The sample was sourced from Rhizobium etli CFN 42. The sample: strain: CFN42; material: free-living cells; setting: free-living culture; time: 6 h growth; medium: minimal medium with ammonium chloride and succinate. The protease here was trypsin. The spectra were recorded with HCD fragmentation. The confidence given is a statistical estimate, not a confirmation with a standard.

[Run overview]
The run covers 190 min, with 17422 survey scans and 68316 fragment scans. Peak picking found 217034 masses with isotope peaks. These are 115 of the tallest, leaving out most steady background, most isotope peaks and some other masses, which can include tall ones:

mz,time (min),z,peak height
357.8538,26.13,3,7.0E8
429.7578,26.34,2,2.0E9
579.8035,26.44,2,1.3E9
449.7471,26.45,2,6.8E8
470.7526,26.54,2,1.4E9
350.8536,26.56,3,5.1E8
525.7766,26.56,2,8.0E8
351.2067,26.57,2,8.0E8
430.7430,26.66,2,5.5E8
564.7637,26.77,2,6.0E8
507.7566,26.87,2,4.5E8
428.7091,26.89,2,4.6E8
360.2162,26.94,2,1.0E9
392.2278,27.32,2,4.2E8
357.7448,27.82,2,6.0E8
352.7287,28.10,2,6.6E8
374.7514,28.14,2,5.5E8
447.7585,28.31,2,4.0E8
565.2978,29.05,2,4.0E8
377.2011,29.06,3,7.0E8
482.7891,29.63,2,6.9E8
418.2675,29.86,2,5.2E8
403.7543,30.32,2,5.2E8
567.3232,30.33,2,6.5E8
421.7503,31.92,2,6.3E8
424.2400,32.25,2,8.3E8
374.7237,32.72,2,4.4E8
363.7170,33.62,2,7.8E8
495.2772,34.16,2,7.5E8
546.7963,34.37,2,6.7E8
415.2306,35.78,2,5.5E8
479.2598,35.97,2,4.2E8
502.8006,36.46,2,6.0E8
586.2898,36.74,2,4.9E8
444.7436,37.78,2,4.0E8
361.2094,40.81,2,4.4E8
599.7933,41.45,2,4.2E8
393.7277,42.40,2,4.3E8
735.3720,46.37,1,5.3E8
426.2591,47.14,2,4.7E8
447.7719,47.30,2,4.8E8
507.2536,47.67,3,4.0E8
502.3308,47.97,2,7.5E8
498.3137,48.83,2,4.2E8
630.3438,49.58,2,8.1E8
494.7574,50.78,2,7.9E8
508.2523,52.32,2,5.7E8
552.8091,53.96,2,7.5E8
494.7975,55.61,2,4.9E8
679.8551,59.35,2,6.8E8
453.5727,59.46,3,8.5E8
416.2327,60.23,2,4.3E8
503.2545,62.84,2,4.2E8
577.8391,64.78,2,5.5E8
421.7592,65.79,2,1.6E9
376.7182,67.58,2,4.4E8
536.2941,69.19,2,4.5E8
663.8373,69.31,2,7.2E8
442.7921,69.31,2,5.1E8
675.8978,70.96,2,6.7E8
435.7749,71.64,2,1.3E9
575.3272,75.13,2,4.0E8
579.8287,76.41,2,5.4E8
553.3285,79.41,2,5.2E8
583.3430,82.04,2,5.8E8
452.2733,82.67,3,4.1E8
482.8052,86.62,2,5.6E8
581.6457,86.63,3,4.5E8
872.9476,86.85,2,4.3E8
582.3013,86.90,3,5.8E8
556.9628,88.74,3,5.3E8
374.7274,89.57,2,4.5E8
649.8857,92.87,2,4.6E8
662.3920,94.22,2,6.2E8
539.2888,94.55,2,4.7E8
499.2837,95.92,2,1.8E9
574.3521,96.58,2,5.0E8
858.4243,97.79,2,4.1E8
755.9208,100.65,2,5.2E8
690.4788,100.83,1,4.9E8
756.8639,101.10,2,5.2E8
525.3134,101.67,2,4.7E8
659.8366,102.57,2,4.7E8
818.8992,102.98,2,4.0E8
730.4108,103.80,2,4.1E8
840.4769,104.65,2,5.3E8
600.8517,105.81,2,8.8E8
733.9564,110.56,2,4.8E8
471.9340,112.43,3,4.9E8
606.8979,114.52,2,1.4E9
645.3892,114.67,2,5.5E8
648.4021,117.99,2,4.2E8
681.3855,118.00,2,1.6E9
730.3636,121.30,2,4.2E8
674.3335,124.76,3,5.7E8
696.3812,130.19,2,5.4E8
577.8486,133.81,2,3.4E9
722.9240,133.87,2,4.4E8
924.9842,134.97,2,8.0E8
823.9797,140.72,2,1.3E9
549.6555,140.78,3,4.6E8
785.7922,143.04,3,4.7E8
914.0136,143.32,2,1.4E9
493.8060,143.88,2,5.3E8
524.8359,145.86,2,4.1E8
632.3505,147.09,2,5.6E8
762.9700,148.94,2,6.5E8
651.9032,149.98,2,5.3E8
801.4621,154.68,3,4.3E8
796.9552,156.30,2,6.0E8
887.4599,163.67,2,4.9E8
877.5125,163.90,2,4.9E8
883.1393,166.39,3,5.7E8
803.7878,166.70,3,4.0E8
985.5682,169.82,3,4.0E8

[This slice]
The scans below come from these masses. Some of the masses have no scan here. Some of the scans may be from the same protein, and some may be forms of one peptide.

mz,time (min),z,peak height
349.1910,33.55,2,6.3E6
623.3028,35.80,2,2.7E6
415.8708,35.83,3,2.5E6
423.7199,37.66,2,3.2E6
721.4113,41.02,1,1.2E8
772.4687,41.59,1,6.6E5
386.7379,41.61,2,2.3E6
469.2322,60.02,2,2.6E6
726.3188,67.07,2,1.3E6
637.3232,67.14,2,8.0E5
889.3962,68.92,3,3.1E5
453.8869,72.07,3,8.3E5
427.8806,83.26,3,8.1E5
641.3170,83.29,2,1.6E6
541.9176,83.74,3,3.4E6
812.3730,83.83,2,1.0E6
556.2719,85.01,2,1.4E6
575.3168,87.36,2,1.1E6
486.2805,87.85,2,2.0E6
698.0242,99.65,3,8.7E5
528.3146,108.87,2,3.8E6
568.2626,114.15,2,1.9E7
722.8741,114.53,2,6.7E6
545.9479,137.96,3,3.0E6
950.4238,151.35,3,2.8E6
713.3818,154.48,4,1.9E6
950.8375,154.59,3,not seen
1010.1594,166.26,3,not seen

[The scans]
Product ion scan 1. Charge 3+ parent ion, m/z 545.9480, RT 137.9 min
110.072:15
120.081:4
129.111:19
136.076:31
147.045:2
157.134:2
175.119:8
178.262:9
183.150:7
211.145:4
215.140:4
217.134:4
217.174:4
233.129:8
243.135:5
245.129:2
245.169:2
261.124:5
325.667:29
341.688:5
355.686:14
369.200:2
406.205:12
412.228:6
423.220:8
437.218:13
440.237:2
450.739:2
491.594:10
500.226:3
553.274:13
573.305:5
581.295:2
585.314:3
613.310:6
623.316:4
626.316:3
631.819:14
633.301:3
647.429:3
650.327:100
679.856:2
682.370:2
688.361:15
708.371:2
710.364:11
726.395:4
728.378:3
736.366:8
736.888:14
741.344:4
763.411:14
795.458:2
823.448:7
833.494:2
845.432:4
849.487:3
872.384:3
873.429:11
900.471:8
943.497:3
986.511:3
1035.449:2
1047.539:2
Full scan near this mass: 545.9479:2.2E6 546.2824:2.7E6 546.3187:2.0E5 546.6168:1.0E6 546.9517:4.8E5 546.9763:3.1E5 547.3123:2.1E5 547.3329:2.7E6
Hits: {"YPLTNFHLPFGSSR": 0.99}
Source protein: Thiamine diphosphokinase (RHE_CH04030, Q2K312)
Interpreted peaks:
650.327 → y6
136.076 → immonium Y
325.667 → y6^2+
110.072 → immonium H
688.361 → y12^2+
763.411 → y7
631.819 → y11^2+
736.888 → y13^2+
553.274 → y5
437.218 → b7^2+
406.205 → y4
710.364 → int PLTNFH
873.429 → b7
491.594 → y13^3+
900.471 → y8
233.129 → a2
736.366 → b6
175.119 → y1
183.150 → int PL-CO
261.124 → b2
573.305 → int PLTNF
217.134 → int PF-CO
845.432 → a7
211.145 → int PL
215.140 → int LT
120.081 → immonium F
500.226 → int TNFH
728.378 → y13-NH3^2+
986.511 → b8
633.301 → y6-NH3
581.295 → y10^2+
708.371 → a6
450.739 → y8^2+
1047.539 → y9
245.129 → int PF

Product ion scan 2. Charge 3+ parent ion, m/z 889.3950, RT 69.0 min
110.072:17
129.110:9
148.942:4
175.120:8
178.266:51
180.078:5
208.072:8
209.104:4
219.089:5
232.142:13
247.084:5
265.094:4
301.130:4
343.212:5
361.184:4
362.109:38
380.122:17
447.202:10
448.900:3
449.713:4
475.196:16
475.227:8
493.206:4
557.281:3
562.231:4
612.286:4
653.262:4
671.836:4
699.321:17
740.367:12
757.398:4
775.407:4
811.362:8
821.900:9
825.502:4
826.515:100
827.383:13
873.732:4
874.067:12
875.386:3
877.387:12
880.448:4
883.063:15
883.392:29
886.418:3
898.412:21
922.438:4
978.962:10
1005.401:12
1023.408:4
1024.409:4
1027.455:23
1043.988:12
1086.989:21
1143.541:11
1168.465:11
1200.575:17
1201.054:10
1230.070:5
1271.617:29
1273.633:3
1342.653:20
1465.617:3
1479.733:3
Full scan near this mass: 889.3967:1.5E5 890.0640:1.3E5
Hits: no confident match

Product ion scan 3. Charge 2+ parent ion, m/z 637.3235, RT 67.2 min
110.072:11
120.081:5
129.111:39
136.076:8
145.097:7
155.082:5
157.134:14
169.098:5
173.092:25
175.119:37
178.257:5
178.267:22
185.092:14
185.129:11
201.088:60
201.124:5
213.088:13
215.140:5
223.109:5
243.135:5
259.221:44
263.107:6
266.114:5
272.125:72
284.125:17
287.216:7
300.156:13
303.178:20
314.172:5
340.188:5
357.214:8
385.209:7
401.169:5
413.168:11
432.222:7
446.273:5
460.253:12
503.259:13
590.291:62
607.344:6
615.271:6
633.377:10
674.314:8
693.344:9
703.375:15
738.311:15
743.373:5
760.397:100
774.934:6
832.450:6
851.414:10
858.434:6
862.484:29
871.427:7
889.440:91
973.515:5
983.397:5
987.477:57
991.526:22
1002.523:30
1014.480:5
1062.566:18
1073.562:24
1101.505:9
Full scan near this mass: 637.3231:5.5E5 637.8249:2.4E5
Hits: {"AEALEGISAEQR": 0.99}
Source protein: Probable transcriptional regulator protein, MarR family (RHE_CH03358, Q2K4W5)
Interpreted peaks:
760.397 → y7
889.440 → y8
272.125 → b3
590.291 → y5
201.088 → b2
175.119 → y1
1002.523 → y9
173.092 → a2
1073.562 → y10
303.178 → y2
703.375 → y6
157.134 → int AL-CO
503.259 → y4
300.156 → int LEG
185.129 → int AL
357.214 → a4
385.209 → b4
432.222 → y3
871.427 → y8-H2O
314.172 → int EAL
243.135 → int LE
215.140 → int LE-CO
201.124 → int IS
743.373 → y7-NH3

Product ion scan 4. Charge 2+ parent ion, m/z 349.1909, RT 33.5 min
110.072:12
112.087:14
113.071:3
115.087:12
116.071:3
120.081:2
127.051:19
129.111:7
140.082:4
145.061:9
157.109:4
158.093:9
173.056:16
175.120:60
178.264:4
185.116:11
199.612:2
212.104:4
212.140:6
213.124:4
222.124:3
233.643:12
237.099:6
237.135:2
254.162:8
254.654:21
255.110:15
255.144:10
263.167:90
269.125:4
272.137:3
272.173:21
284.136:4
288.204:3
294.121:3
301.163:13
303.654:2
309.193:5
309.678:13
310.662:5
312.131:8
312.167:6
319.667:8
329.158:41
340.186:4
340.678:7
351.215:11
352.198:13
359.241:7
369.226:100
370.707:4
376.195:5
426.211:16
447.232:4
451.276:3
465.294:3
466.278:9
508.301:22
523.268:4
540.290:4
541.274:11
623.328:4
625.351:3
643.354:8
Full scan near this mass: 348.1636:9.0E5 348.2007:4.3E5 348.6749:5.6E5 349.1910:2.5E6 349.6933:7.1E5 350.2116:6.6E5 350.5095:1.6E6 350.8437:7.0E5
Hits: unknown

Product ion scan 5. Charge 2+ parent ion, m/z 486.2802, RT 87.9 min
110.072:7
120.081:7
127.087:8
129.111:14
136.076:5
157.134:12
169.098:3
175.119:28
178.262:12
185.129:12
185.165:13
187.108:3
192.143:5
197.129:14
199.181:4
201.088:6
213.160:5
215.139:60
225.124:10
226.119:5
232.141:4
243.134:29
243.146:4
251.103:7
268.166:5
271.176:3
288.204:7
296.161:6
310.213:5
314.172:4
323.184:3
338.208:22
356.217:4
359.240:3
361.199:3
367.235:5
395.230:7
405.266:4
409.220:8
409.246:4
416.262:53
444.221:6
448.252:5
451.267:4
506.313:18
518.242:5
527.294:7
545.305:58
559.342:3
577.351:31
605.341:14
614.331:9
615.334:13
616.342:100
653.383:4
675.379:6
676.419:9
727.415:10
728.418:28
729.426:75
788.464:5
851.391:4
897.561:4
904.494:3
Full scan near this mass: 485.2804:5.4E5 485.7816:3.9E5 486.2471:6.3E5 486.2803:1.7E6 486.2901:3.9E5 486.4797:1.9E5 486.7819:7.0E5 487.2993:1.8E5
Hits: {"ELLAEGALR": 0.99}
Source protein: DNA (cytosine-5-)-methyltransferase (RHE_PF00108, Q2JZI5)
Interpreted peaks:
616.342 → y6
729.426 → y7
215.139 → a2
545.305 → y5
416.262 → y4
243.134 → b2
175.119 → y1
338.208 → b3-H2O
157.134 → int LA-CO
185.129 → int LA
225.124 → b2-H2O
288.204 → y2
527.294 → y5-H2O
201.088 → int AE
296.161 → int LAE-H2O
314.172 → int LAE
409.246 → b4-H2O
356.217 → b3
271.176 → y2-NH3
359.240 → y3

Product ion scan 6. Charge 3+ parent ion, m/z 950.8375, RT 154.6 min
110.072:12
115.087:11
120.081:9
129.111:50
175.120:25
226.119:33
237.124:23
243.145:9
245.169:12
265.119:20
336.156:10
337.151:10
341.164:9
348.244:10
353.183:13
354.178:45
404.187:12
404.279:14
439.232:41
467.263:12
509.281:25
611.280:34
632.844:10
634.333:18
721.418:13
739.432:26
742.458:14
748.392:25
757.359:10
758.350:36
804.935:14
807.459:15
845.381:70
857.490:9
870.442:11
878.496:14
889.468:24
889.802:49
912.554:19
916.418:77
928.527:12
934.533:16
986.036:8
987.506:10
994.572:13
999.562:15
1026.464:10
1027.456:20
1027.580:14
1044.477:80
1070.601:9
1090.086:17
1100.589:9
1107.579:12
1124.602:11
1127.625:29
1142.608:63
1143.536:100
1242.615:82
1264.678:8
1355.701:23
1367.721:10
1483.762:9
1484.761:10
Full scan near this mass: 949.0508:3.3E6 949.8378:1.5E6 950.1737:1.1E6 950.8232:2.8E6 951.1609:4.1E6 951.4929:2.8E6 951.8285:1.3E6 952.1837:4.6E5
Hits: {"IAPGWLENHAILAAEHGAAADAAGLAIAR": 0.90}
Source protein: Glutamine amidotransferase protein (RHE_CH00245, Q2KDL8)
Interpreted peaks:
889.802 → y27^3+ isotope
1127.625 → y13
175.120 → y1
889.468 → y27^3+
999.562 → y11
742.458 → y8
110.072 → immonium H
928.527 → y10
632.844 → y14^2+
857.490 → y9
1070.601 → y12
1264.678 → y14

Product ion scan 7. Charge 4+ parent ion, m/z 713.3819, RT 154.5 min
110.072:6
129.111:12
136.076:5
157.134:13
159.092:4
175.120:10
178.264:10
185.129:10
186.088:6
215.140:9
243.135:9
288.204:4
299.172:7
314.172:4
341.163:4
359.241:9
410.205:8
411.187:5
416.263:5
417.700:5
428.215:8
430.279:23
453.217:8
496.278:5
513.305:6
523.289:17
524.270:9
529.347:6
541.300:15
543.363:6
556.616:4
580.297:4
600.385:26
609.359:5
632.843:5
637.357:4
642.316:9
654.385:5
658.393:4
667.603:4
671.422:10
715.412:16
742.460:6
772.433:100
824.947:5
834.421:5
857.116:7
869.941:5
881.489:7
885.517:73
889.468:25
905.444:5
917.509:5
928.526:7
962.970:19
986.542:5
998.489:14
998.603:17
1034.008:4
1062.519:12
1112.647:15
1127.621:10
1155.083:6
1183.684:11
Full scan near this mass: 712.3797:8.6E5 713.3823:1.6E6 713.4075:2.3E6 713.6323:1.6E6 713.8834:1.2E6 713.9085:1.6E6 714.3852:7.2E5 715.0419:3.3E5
Same neutral mass as scan 6, at another charge and at about the same time. The peaks in common include that scan's y1, y8, y10, y13, y14^2+ and y27^3+.
Hits: {"IAPGWLENHAILAAEHGAAADAAGLAIAR": 0.99}
Source protein: Glutamine amidotransferase protein (RHE_CH00245, Q2KDL8)
Interpreted peaks:
600.385 → y6
889.468 → y27^3+
430.279 → y4
157.134 → a2
185.129 → b2
175.120 → y1
671.422 → y7
1127.621 → y13
359.241 → y3
928.526 → y10
881.489 → y19^2+
857.116 → y26^3+
742.460 → y8
110.072 → immonium H
543.363 → y5
824.947 → y18^2+
632.843 → y14^2+
159.092 → immonium W
341.163 → int PGW
Probably mixed in: ELANLLGGEIQLR/2 at m/z 713.41, with b2 243.135, y2 288.204, b3 314.172, y3 416.263, b4 428.215, y4 529.347, b5 541.300, b6 654.385, y5 658.393, y6 715.412, y7 772.433, y8 885.517, y9 998.603, y10 1112.647, y11 1183.684

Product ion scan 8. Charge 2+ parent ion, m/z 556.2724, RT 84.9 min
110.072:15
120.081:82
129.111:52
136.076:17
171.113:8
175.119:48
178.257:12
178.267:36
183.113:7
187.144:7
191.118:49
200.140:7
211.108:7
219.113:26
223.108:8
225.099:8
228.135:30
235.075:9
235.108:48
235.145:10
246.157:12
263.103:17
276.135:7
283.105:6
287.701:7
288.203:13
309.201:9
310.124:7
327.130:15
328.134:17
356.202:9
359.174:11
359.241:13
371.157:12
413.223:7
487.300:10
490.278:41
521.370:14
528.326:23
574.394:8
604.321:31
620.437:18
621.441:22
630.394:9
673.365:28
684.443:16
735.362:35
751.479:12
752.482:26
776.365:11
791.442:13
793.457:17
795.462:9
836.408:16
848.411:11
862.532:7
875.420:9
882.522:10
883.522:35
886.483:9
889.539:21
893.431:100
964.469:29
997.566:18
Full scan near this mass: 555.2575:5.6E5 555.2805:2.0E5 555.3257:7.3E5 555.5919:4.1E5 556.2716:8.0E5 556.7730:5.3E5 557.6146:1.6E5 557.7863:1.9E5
Hits: {"FAGTMNPAFR": 0.99}
Source protein: DNA (cytosine-5-)-methyltransferase (RHE_PF00108, Q2JZI5)
Interpreted peaks:
893.431 → y8
120.081 → immonium F
191.118 → a2
175.119 → y1
490.278 → y4
735.362 → y6
604.321 → y5
964.469 → y9
219.113 → b2
836.408 → y7
359.174 → b4-H2O
875.420 → y8-H2O
276.135 → b3

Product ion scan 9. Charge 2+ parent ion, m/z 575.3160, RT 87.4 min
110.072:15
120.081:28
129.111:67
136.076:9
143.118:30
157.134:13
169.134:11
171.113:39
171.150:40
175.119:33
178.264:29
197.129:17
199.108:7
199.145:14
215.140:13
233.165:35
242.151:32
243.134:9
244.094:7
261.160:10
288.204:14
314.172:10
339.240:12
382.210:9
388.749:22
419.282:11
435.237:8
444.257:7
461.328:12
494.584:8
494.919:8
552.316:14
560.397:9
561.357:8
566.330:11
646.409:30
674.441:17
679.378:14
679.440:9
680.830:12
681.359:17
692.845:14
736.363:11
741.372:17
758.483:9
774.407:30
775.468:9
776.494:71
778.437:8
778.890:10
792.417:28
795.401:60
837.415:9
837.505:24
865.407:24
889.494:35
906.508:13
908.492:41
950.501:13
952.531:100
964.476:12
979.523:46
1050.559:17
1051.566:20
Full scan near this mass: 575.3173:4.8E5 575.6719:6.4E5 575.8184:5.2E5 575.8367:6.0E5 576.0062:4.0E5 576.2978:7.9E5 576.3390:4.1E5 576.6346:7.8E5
Hits: {"VAALNETYLR": 0.99}
Source protein: Probable two-component sensor histidine kinase protein (RHE_CH01735, Q2K9F6)
Interpreted peaks:
795.401 → y6
979.523 → y8
908.492 → y7
171.113 → b2
175.119 → y1
242.151 → b3
143.118 → a2
1051.566 → y9 isotope
1050.559 → y9
681.359 → y5
552.316 → y4
288.204 → y2
136.076 → immonium Y

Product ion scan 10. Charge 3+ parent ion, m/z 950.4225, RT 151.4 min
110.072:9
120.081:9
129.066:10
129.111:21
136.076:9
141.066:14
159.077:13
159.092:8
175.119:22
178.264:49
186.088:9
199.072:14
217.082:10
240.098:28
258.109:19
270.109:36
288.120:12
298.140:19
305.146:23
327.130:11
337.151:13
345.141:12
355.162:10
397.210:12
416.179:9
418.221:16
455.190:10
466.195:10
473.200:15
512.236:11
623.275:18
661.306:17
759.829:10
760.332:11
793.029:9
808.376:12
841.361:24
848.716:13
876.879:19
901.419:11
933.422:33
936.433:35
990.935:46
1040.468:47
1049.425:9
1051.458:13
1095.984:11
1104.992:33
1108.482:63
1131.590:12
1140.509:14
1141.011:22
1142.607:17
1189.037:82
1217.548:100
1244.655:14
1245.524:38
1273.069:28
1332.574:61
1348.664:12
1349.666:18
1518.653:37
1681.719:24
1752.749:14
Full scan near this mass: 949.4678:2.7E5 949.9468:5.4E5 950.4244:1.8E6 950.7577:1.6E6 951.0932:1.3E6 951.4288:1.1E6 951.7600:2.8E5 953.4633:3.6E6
Hits: {"ASEQGPAEVDLAYWSHGDQFGGEGWR": 0.99}
Source protein: Hypothetical conserved protein (RHE_PE00105, Q2K0A0)
Interpreted peaks:
1217.548 → y22^2+
1189.037 → y21^2+
1108.482 → y10
1332.574 → y12
1040.468 → y18^2+
990.935 → y17^2+
1518.653 → y13
270.109 → b3-H2O
936.433 → y8
1104.992 → y19^2+
933.422 → y16^2+
240.098 → int EQ-H2O
1273.069 → y23-NH3^2+
1681.719 → y14
841.361 → y14^2+
1141.011 → y20^2+ isotope
175.119 → y1
876.879 → y15^2+
258.109 → int EQ
298.140 → int PAE
623.275 → y11^2+
661.306 → y6
418.221 → y3
473.200 → b5
1752.749 → y15
1140.509 → y20^2+
141.066 → b2-H2O
199.072 → int SE-H2O
1051.458 → y9
159.077 → b2
288.120 → b3
808.376 → y7
345.141 → int SEQ
397.210 → int PAEV
512.236 → int PAEVD
760.332 → y13^2+ isotope
327.130 → int SEQ-H2O
1095.984 → y19-H2O^2+
759.829 → y13^2+
217.082 → int SE
455.190 → b5-H2O
355.162 → int GPAE
416.179 → b4
186.088 → int QG
120.081 → immonium F
136.076 → immonium Y
110.072 → immonium H
159.092 → immonium W

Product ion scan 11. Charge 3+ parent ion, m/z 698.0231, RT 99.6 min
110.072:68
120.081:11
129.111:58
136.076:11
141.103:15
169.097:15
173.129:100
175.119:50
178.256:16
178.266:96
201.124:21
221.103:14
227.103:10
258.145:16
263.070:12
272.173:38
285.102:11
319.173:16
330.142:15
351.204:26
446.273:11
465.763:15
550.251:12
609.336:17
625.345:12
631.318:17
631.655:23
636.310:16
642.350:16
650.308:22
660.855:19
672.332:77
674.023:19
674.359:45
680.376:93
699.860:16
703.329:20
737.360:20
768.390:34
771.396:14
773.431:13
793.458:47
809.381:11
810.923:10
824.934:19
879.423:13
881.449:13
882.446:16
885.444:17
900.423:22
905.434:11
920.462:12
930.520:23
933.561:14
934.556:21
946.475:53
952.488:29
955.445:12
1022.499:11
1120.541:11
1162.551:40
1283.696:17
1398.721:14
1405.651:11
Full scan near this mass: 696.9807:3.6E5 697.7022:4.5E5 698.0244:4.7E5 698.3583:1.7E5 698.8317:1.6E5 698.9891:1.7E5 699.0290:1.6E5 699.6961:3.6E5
Hits: {"SIGADLHDGPAQHIAYASLR": 0.99}
Source protein: Probable two-component sensor histidine kinase protein (RHE_CH01735, Q2K9F6)
Interpreted peaks:
173.129 → a2
680.376 → y6
110.072 → immonium H
946.475 → y18^2+
175.119 → y1
793.458 → y7
1162.551 → b12
768.390 → y14^2+
930.520 → y8
631.655 → y18^3+ isotope
650.308 → b13^2+
201.124 → b2
824.934 → y15^2+
609.336 → y5
631.318 → y18^3+
1283.696 → y12
882.446 → y16^2+
699.860 → y13^2+
642.350 → y12^2+
258.145 → b3
465.763 → y8^2+
141.103 → int PA-CO
169.097 → int PA
1398.721 → y13
136.076 → immonium Y
446.273 → y4
809.381 → b8

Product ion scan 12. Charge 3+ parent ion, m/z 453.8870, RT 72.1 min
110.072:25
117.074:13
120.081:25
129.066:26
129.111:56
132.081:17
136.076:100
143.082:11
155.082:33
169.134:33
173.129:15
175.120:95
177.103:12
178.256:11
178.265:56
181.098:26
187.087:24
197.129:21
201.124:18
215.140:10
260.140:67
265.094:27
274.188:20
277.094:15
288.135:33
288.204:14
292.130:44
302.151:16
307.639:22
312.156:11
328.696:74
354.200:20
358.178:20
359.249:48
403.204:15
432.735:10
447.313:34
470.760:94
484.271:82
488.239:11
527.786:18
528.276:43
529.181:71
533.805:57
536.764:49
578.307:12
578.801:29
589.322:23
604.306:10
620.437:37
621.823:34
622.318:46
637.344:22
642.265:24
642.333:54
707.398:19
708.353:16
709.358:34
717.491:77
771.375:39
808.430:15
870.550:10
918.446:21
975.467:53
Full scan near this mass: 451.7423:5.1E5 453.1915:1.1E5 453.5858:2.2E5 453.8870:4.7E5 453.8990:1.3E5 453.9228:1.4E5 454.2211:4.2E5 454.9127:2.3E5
Hits: {"TWPGFEGSSHVR": 0.99}
Source protein: DNA (cytosine-5-)-methyltransferase (RHE_PF00108, Q2JZI5)
Interpreted peaks:
175.120 → y1
260.140 → a2
642.333 → y6
975.467 → y9
536.764 → y10^2+
771.375 → y7
288.135 → b2
110.072 → immonium H
120.081 → immonium F
918.446 → y8
358.178 → y10^3+
274.188 → y2
302.151 → int PGF
488.239 → y9^2+

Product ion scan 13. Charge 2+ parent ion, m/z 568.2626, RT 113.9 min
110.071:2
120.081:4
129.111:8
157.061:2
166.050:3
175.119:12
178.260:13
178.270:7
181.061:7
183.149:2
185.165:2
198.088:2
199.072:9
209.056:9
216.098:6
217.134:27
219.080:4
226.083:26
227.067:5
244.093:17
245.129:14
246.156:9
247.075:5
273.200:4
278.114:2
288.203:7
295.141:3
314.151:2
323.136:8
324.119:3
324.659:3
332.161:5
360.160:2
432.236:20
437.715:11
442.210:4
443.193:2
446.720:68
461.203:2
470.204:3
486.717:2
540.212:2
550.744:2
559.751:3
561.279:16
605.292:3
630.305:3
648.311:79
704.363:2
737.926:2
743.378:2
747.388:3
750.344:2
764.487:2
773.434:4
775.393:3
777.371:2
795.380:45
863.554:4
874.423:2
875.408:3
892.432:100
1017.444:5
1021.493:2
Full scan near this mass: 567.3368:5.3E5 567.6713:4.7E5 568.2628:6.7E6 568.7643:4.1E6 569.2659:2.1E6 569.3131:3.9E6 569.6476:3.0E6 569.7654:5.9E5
Hits: {"ENPFSEWAR": 0.99}
Source protein: Outer membrane protein assembly factor BamD (bamD, Q2K6D0)
Interpreted peaks:
892.432 → y7
648.311 → y5
446.720 → y7^2+
795.380 → y6
217.134 → int PF-CO
226.083 → b2-H2O
432.236 → y3
244.093 → b2
561.279 → y4
245.129 → int PF
175.119 → y1
437.715 → y7-H2O^2+
246.156 → y2
323.136 → b3-H2O
216.098 → a2
332.161 → int PFS
227.067 → b2-NH3
120.081 → immonium F
559.751 → p-NH3^2+
324.119 → b3-NH3
630.305 → y5-H2O
470.204 → b4-H2O
875.408 → y7-NH3
324.659 → y5^2+
314.151 → int PFS-H2O
777.371 → y6-H2O
874.423 → y7-H2O
461.203 → int PFSE

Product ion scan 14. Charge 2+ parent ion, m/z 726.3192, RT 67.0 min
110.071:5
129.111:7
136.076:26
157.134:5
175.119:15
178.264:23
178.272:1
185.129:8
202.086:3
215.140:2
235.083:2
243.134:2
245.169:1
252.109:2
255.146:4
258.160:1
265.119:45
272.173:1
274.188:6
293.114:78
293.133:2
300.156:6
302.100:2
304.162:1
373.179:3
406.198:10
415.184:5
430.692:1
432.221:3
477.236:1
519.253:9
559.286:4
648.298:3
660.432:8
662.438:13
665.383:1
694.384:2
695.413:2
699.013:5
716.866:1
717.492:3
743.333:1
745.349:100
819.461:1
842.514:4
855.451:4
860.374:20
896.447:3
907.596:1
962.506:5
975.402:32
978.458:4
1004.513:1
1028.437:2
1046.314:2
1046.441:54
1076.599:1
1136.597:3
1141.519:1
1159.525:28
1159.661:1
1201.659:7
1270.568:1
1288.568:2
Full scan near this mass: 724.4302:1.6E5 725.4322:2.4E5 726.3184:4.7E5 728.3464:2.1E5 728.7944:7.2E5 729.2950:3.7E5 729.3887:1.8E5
Hits: {"YEIADDPESGAER": 0.99}
Source protein: Probable two-component sensor histidine kinase protein (RHE_CH01735, Q2K9F6)
Interpreted peaks:
745.349 → y7
293.114 → b2
1046.441 → y10
265.119 → a2
975.402 → y9
1159.525 → y11
136.076 → immonium Y
860.374 → y8
175.119 → y1
406.198 → b3
519.253 → y5
185.129 → int IA
300.156 → int IAD
415.184 → int IADD
157.134 → int IA-CO
373.179 → y7^2+
432.221 → y4
648.298 → y6
243.134 → int EI
1028.437 → y10-H2O
1288.568 → y12
302.100 → int ADD
215.140 → int EI-CO
1270.568 → y12-H2O
1141.519 → y11-H2O
430.692 → y8^2+
477.236 → b4
304.162 → y2

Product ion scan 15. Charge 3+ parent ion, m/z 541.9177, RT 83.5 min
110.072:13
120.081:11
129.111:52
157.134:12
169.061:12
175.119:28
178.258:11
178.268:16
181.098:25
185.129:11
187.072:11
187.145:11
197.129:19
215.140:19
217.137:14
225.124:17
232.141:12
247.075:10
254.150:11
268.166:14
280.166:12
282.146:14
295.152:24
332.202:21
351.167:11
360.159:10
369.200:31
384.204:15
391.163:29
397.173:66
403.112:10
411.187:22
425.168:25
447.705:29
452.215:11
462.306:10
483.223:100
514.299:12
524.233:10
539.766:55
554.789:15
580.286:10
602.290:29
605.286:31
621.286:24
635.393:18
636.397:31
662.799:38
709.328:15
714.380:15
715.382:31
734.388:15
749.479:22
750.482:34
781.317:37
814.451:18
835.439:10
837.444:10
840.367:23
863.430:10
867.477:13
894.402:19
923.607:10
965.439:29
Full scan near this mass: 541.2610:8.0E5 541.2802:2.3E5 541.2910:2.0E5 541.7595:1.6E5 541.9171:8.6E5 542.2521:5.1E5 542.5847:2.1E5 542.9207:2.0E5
Hits: {"EGLDMIALC[+57.0215]HDHGR": 0.99}
Source protein: GP-PDE domain-containing protein (RHE_PB00132, Q2K255)
Interpreted peaks:
483.223 → y8^2+
397.173 → b4-H2O
539.766 → y9^2+
662.799 → y11^2+
781.317 → y6
369.200 → y3
605.286 → y10^2+
965.439 → y8
391.163 → y6^2+
447.705 → y7^2+
175.119 → y1
621.286 → y5
894.402 → y7
282.146 → b3-H2O
110.072 → immonium H
232.141 → y2
157.134 → int IA-CO
169.061 → b2-H2O
185.129 → int IA
187.072 → b2
360.159 → int LDM
247.075 → int DM

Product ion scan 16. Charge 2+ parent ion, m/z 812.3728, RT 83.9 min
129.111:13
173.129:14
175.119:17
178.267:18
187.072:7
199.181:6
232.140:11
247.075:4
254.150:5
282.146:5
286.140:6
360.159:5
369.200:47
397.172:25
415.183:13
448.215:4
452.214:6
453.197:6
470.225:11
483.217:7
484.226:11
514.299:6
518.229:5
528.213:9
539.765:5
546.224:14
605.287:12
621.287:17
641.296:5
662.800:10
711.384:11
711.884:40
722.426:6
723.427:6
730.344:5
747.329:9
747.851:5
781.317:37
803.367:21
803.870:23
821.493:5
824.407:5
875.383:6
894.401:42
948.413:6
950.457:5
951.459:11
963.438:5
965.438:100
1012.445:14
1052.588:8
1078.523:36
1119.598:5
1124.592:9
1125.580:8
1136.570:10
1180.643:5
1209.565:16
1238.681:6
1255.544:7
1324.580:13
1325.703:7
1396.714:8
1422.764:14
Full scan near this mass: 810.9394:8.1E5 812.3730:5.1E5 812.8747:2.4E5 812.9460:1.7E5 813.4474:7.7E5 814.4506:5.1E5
The same neutral mass as scan 15, in a different charge state and at about the same time. The peaks in common include scan 15's y3, y5, y6, y7, y8, y9^2+, y10^2+ and y11^2+.
Hits: {"EGLDMIALC[+57.0215]HDHGR": 0.99}
Source protein: GP-PDE domain-containing protein (RHE_PB00132, Q2K255)
Interpreted peaks:
965.438 → y8
369.200 → y3
894.401 → y7
781.317 → y6
1078.523 → y9
397.172 → b4-H2O
803.870 → p-H2O^2+ isotope
803.367 → p-H2O^2+
175.119 → y1
621.287 → y5
1209.565 → y10
546.224 → b5
1324.580 → y11
415.183 → b4
605.287 → y10^2+
232.140 → y2
484.226 → y4
662.800 → y11^2+
528.213 → b5-H2O
187.072 → b2
1255.544 → b11
286.140 → int GLD
948.413 → y8-NH3
360.159 → int LDM
539.765 → y9^2+
518.229 → a5
282.146 → b3-H2O
730.344 → b7
641.296 → b6-H2O
747.851 → y13^2+
247.075 → int DM

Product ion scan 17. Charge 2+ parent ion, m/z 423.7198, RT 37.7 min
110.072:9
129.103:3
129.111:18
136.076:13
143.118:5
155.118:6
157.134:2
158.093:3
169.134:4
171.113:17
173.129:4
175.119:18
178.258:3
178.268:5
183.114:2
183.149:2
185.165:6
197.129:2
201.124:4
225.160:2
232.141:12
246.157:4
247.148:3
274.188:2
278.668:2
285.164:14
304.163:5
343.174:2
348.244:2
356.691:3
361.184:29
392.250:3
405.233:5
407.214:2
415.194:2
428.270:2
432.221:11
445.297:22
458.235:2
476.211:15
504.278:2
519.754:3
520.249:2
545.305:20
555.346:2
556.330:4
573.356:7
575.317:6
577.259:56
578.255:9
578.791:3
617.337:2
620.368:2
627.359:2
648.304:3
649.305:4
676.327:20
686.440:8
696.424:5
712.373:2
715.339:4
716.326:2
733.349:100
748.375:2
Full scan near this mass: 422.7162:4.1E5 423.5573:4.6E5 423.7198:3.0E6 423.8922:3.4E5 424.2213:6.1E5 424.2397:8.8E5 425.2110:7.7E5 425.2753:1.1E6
Hits: {"IGVTDEGR": 0.99}
Source protein: Glutamine amidotransferase protein (RHE_CH00245, Q2KDL8)
Interpreted peaks:
733.349 → y7
577.259 → y5
361.184 → y3
676.327 → y6
175.119 → y1
171.113 → b2
476.211 → y4
232.141 → y2
143.118 → a2
173.129 → int VT-CO
201.124 → int VT
715.339 → y7-H2O
158.093 → y1-NH3
183.114 → int VT-H2O
716.326 → y7-NH3
343.174 → y3-H2O

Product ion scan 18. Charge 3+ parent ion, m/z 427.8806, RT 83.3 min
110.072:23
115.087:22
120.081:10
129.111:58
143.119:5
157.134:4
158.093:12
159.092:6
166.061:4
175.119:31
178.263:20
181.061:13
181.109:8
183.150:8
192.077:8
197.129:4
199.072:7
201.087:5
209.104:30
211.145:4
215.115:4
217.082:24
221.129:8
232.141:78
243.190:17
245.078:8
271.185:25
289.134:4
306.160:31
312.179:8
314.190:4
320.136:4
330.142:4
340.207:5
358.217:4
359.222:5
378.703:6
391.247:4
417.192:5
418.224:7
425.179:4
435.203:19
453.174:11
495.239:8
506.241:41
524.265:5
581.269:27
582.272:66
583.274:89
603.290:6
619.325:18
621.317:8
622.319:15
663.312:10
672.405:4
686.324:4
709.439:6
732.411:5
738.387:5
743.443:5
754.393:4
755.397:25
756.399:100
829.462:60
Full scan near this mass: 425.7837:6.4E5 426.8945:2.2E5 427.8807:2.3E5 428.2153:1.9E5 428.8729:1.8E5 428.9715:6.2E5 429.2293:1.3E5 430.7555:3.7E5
Hits: {"DEAHPLLAEMR": 0.99}
Source protein: Probable transcriptional regulator protein, MarR family (RHE_CH03358, Q2K4W5)
Interpreted peaks:
829.462 → y7
506.241 → y4
175.119 → y1
306.160 → y2
217.082 → a2
110.072 → immonium H
435.203 → y3
619.325 → y5
158.093 → y1-NH3
453.174 → b4
663.312 → b6
245.078 → b2
732.411 → y6
417.192 → y3-H2O
289.134 → y2-NH3
425.179 → a4

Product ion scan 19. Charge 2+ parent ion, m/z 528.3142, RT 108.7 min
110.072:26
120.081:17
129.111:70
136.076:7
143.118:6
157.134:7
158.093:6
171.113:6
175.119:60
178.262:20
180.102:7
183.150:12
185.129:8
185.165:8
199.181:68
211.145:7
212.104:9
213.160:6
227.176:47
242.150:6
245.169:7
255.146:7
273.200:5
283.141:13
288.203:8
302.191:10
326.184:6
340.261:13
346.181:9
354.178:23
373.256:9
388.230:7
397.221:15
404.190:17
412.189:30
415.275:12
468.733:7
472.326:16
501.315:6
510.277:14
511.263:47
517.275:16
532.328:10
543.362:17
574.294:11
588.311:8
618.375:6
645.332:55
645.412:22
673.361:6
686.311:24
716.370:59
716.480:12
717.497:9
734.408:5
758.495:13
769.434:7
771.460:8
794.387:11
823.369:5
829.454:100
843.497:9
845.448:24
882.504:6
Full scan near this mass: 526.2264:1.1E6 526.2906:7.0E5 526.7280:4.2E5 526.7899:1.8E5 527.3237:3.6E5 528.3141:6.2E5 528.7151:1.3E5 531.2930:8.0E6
Hits: {"LILAGALGGDR": 0.99}
Source protein: Thiamine diphosphokinase (RHE_CH04030, Q2K312)
Interpreted peaks:
829.454 → y9
199.181 → a2
175.119 → y1
716.370 → y8
645.332 → y7
227.176 → b2
404.190 → y4
517.275 → y5
340.261 → b3
588.311 → y6
242.150 → int LAG
158.093 → y1-NH3

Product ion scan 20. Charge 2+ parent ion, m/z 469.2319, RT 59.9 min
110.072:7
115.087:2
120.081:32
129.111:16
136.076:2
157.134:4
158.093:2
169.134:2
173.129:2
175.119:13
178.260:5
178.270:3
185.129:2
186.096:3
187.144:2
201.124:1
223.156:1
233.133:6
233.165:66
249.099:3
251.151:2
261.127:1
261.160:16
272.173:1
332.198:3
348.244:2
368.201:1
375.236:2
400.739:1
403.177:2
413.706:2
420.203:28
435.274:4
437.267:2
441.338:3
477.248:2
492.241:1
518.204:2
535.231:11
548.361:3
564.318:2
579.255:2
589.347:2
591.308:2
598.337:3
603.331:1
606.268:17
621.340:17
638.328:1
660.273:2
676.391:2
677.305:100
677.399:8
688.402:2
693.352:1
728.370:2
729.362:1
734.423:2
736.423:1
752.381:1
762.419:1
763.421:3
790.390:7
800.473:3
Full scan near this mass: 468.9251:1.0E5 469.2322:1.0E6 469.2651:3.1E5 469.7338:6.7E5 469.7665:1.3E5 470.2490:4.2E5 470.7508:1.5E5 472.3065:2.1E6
Hits: {"FIAADGGMR": 0.98}
Source protein: Thiamine diphosphokinase (RHE_CH04030, Q2K312)
Interpreted peaks:
677.305 → y7
233.165 → a2
120.081 → immonium F
420.203 → y4
606.268 → y6
261.160 → b2
175.119 → y1
535.231 → y5
790.390 → y8
157.134 → int IA-CO
332.198 → b3
185.129 → int IA
660.273 → y7-NH3
158.093 → y1-NH3
518.204 → y5-NH3
403.177 → y4-NH3

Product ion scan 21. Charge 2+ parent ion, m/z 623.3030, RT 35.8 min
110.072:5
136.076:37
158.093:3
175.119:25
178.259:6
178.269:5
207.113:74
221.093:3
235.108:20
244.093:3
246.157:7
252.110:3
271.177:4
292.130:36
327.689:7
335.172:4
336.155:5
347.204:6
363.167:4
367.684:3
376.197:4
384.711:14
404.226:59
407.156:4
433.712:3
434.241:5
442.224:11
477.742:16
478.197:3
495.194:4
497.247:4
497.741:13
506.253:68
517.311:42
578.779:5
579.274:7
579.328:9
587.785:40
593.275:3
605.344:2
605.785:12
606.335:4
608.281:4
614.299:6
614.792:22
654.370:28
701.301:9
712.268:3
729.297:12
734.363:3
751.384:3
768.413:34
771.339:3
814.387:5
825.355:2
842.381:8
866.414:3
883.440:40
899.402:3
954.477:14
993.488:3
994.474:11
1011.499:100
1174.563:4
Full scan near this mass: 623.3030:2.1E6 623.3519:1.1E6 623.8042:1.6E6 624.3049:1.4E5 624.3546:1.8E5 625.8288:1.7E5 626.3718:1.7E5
Hits: {"AYGADNHLGTAR": 0.99}
Source protein: Glutamine amidotransferase protein (RHE_CH00245, Q2KDL8)
Interpreted peaks:
1011.499 → y10
207.113 → a2
506.253 → y10^2+
404.226 → y4
517.311 → y5
587.785 → y11^2+
883.440 → y8
136.076 → immonium Y
292.130 → b3
768.413 → y7
654.370 → y6
175.119 → y1
614.792 → p-NH3^2+
235.108 → b2
477.742 → y9^2+
954.477 → y9
384.711 → y7^2+
497.741 → y10-NH3^2+
729.297 → b7
442.224 → y8^2+
994.474 → y10-NH3
701.301 → a7
842.381 → b8
579.274 → y11-NH3^2+
327.689 → y6^2+
246.157 → y2
614.299 → p-H2O^2+
347.204 → y3
814.387 → a8
110.072 → immonium H
578.779 → y11-H2O^2+
497.247 → y10-H2O^2+
1174.563 → y11
335.172 → a4
376.197 → y7-NH3^2+
407.156 → int YGAD
363.167 → b4
866.414 → y8-NH3
993.488 → y10-H2O
751.384 → y7-NH3
221.093 → int YG
478.197 → b5
244.093 → int GAD
712.268 → b7-NH3
158.093 → y1-NH3
252.110 → int NH
433.712 → y8-NH3^2+
899.402 → b9
825.355 → b8-NH3

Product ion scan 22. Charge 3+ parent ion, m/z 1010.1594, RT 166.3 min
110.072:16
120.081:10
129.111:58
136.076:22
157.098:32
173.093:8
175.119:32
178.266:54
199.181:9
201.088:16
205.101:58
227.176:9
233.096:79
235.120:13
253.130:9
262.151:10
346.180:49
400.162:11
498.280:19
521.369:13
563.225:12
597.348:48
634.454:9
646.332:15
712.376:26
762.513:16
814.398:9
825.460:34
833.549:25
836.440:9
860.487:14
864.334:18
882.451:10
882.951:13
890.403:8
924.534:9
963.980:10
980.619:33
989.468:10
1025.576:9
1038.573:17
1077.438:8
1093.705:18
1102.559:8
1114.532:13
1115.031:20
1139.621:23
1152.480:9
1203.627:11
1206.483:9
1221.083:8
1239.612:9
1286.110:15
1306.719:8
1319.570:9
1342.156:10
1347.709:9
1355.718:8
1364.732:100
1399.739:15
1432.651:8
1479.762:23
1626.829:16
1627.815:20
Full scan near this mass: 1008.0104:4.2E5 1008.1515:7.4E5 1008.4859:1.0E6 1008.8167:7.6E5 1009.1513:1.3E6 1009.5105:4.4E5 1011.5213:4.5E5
Hits: {"TMLLENVWDYHFDPQTNVIDVHVSR": 0.99}
Source protein: Two-component response regulator protein (ragA, Q2KAN7)
Interpreted peaks:
1364.732 → y12
233.096 → b2
205.101 → a2
346.180 → b3
597.348 → y5
825.460 → y7
175.119 → y1
712.376 → y6
1139.621 → y10
1479.762 → y13
136.076 → immonium Y
1115.031 → y18^2+ isotope
498.280 → y4
1038.573 → y9
110.072 → immonium H
1626.829 → y14
882.951 → y15^2+ isotope
1114.532 → y18^2+
563.225 → int DYHF
400.162 → int HFD
882.451 → y15^2+
1342.156 → y22^2+
120.081 → immonium F
262.151 → y2
963.980 → y16^2+
1347.709 → y12-NH3
199.181 → int LL-CO
924.534 → y8
227.176 → int LL
1221.083 → y20^2+

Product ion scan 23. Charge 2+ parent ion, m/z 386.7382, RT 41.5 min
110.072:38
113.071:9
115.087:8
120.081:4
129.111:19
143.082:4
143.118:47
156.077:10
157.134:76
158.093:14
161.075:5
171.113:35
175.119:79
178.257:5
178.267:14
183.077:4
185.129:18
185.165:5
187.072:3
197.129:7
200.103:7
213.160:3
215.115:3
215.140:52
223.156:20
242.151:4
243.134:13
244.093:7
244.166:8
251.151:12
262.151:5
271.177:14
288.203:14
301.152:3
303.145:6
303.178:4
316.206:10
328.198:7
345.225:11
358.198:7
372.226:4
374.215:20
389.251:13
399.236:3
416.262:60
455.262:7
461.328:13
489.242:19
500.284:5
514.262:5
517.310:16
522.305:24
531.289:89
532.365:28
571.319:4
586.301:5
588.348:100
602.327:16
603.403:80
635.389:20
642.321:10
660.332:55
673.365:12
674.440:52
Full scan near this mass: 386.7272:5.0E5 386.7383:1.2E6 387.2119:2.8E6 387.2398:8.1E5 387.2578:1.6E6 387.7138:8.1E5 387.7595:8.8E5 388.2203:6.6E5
Hits: {"AIAQTLR": 0.85}
Source protein: DNA (cytosine-5-)-methyltransferase (RHE_PF00108, Q2JZI5)
Interpreted peaks:
588.348 → y5
175.119 → y1
157.134 → a2
185.129 → b2
517.310 → y4
158.093 → y1-NH3
271.177 → y2-NH3
288.203 → y2
389.251 → y3
500.284 → y4-NH3
571.319 → y5-NH3
372.226 → y3-NH3
301.152 → int AQT

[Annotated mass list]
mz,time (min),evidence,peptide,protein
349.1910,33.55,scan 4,unknown,-
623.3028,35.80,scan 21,AYGADNHLGTAR,Glutamine amidotransferase protein (Q2KDL8)
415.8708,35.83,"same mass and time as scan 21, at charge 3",AYGADNHLGTAR,Glutamine amidotransferase protein (Q2KDL8)
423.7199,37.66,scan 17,IGVTDEGR,Glutamine amidotransferase protein (Q2KDL8)
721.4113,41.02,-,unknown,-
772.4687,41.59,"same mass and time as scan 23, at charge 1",AIAQTLR,DNA (cytosine-5-)-methyltransferase (Q2JZI5)
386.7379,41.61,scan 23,AIAQTLR,DNA (cytosine-5-)-methyltransferase (Q2JZI5)
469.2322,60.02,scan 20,FIAADGGMR,Thiamine diphosphokinase (Q2K312)
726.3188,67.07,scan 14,YEIADDPESGAER,Probable two-component sensor histidine kinase protein (Q2K9F6)
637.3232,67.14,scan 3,AEALEGISAEQR,"Probable transcriptional regulator protein, MarR family (Q2K4W5)"
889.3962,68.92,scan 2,unknown,-
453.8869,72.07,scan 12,TWPGFEGSSHVR,DNA (cytosine-5-)-methyltransferase (Q2JZI5)
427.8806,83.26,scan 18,DEAHPLLAEMR,"Probable transcriptional regulator protein, MarR family (Q2K4W5)"
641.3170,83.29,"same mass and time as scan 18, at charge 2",DEAHPLLAEMR,"Probable transcriptional regulator protein, MarR family (Q2K4W5)"
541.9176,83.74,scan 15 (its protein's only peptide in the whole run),EGLDMIALC[+57.0215]HDHGR,GP-PDE domain-containing protein (Q2K255) (rests on one peptide)
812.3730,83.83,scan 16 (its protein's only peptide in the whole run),EGLDMIALC[+57.0215]HDHGR,GP-PDE domain-containing protein (Q2K255) (rests on one peptide)
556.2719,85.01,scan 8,FAGTMNPAFR,DNA (cytosine-5-)-methyltransferase (Q2JZI5)
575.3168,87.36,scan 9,VAALNETYLR,Probable two-component sensor histidine kinase protein (Q2K9F6)
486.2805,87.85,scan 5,ELLAEGALR,DNA (cytosine-5-)-methyltransferase (Q2JZI5)
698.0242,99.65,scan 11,SIGADLHDGPAQHIAYASLR,Probable two-component sensor histidine kinase protein (Q2K9F6)
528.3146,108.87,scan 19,LILAGALGGDR,Thiamine diphosphokinase (Q2K312)
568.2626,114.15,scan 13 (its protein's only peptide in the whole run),ENPFSEWAR,bamD (rests on one peptide)
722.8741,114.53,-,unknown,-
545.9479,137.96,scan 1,YPLTNFHLPFGSSR,Thiamine diphosphokinase (Q2K312)
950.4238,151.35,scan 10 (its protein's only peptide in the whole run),ASEQGPAEVDLAYWSHGDQFGGEGWR,Hypothetical conserved protein (Q2K0A0) (rests on one peptide)
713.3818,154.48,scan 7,IAPGWLENHAILAAEHGAAADAAGLAIAR,Glutamine amidotransferase protein (Q2KDL8)
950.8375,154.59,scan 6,IAPGWLENHAILAAEHGAAADAAGLAIAR,Glutamine amidotransferase protein (Q2KDL8)
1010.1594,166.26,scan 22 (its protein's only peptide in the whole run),TMLLENVWDYHFDPQTNVIDVHVSR,ragA (rests on one peptide)

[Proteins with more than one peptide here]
- Scans 1, 19 and 20: 3 peptides of Thiamine diphosphokinase (RHE_CH04030, Q2K312). These scans cover residues 29-37, 96-106 and 172-185 of its 216 residues.
- Scans 3 and 18: 2 peptides of Probable transcriptional regulator protein, MarR family (RHE_CH03358, Q2K4W5). These scans cover residues 95-105 and 113-124 of its 154 residues.
- Scans 5, 8, 12 and 23: 4 peptides of DNA (cytosine-5-)-methyltransferase (RHE_PF00108, Q2JZI5). These scans cover residues 284-292, 319-330, 456-465 and 478-484 of its 504 residues.
- Scans 6, 7, 17 and 21: 3 peptides of Glutamine amidotransferase protein (RHE_CH00245, Q2KDL8). These scans cover residues 97-108, 115-122 and 198-226 of its 245 residues.
- Scans 9, 11 and 14: 3 peptides of Probable two-component sensor histidine kinase protein (RHE_CH01735, Q2K9F6). These scans cover residues 136-148 and 254-283 of its 462 residues.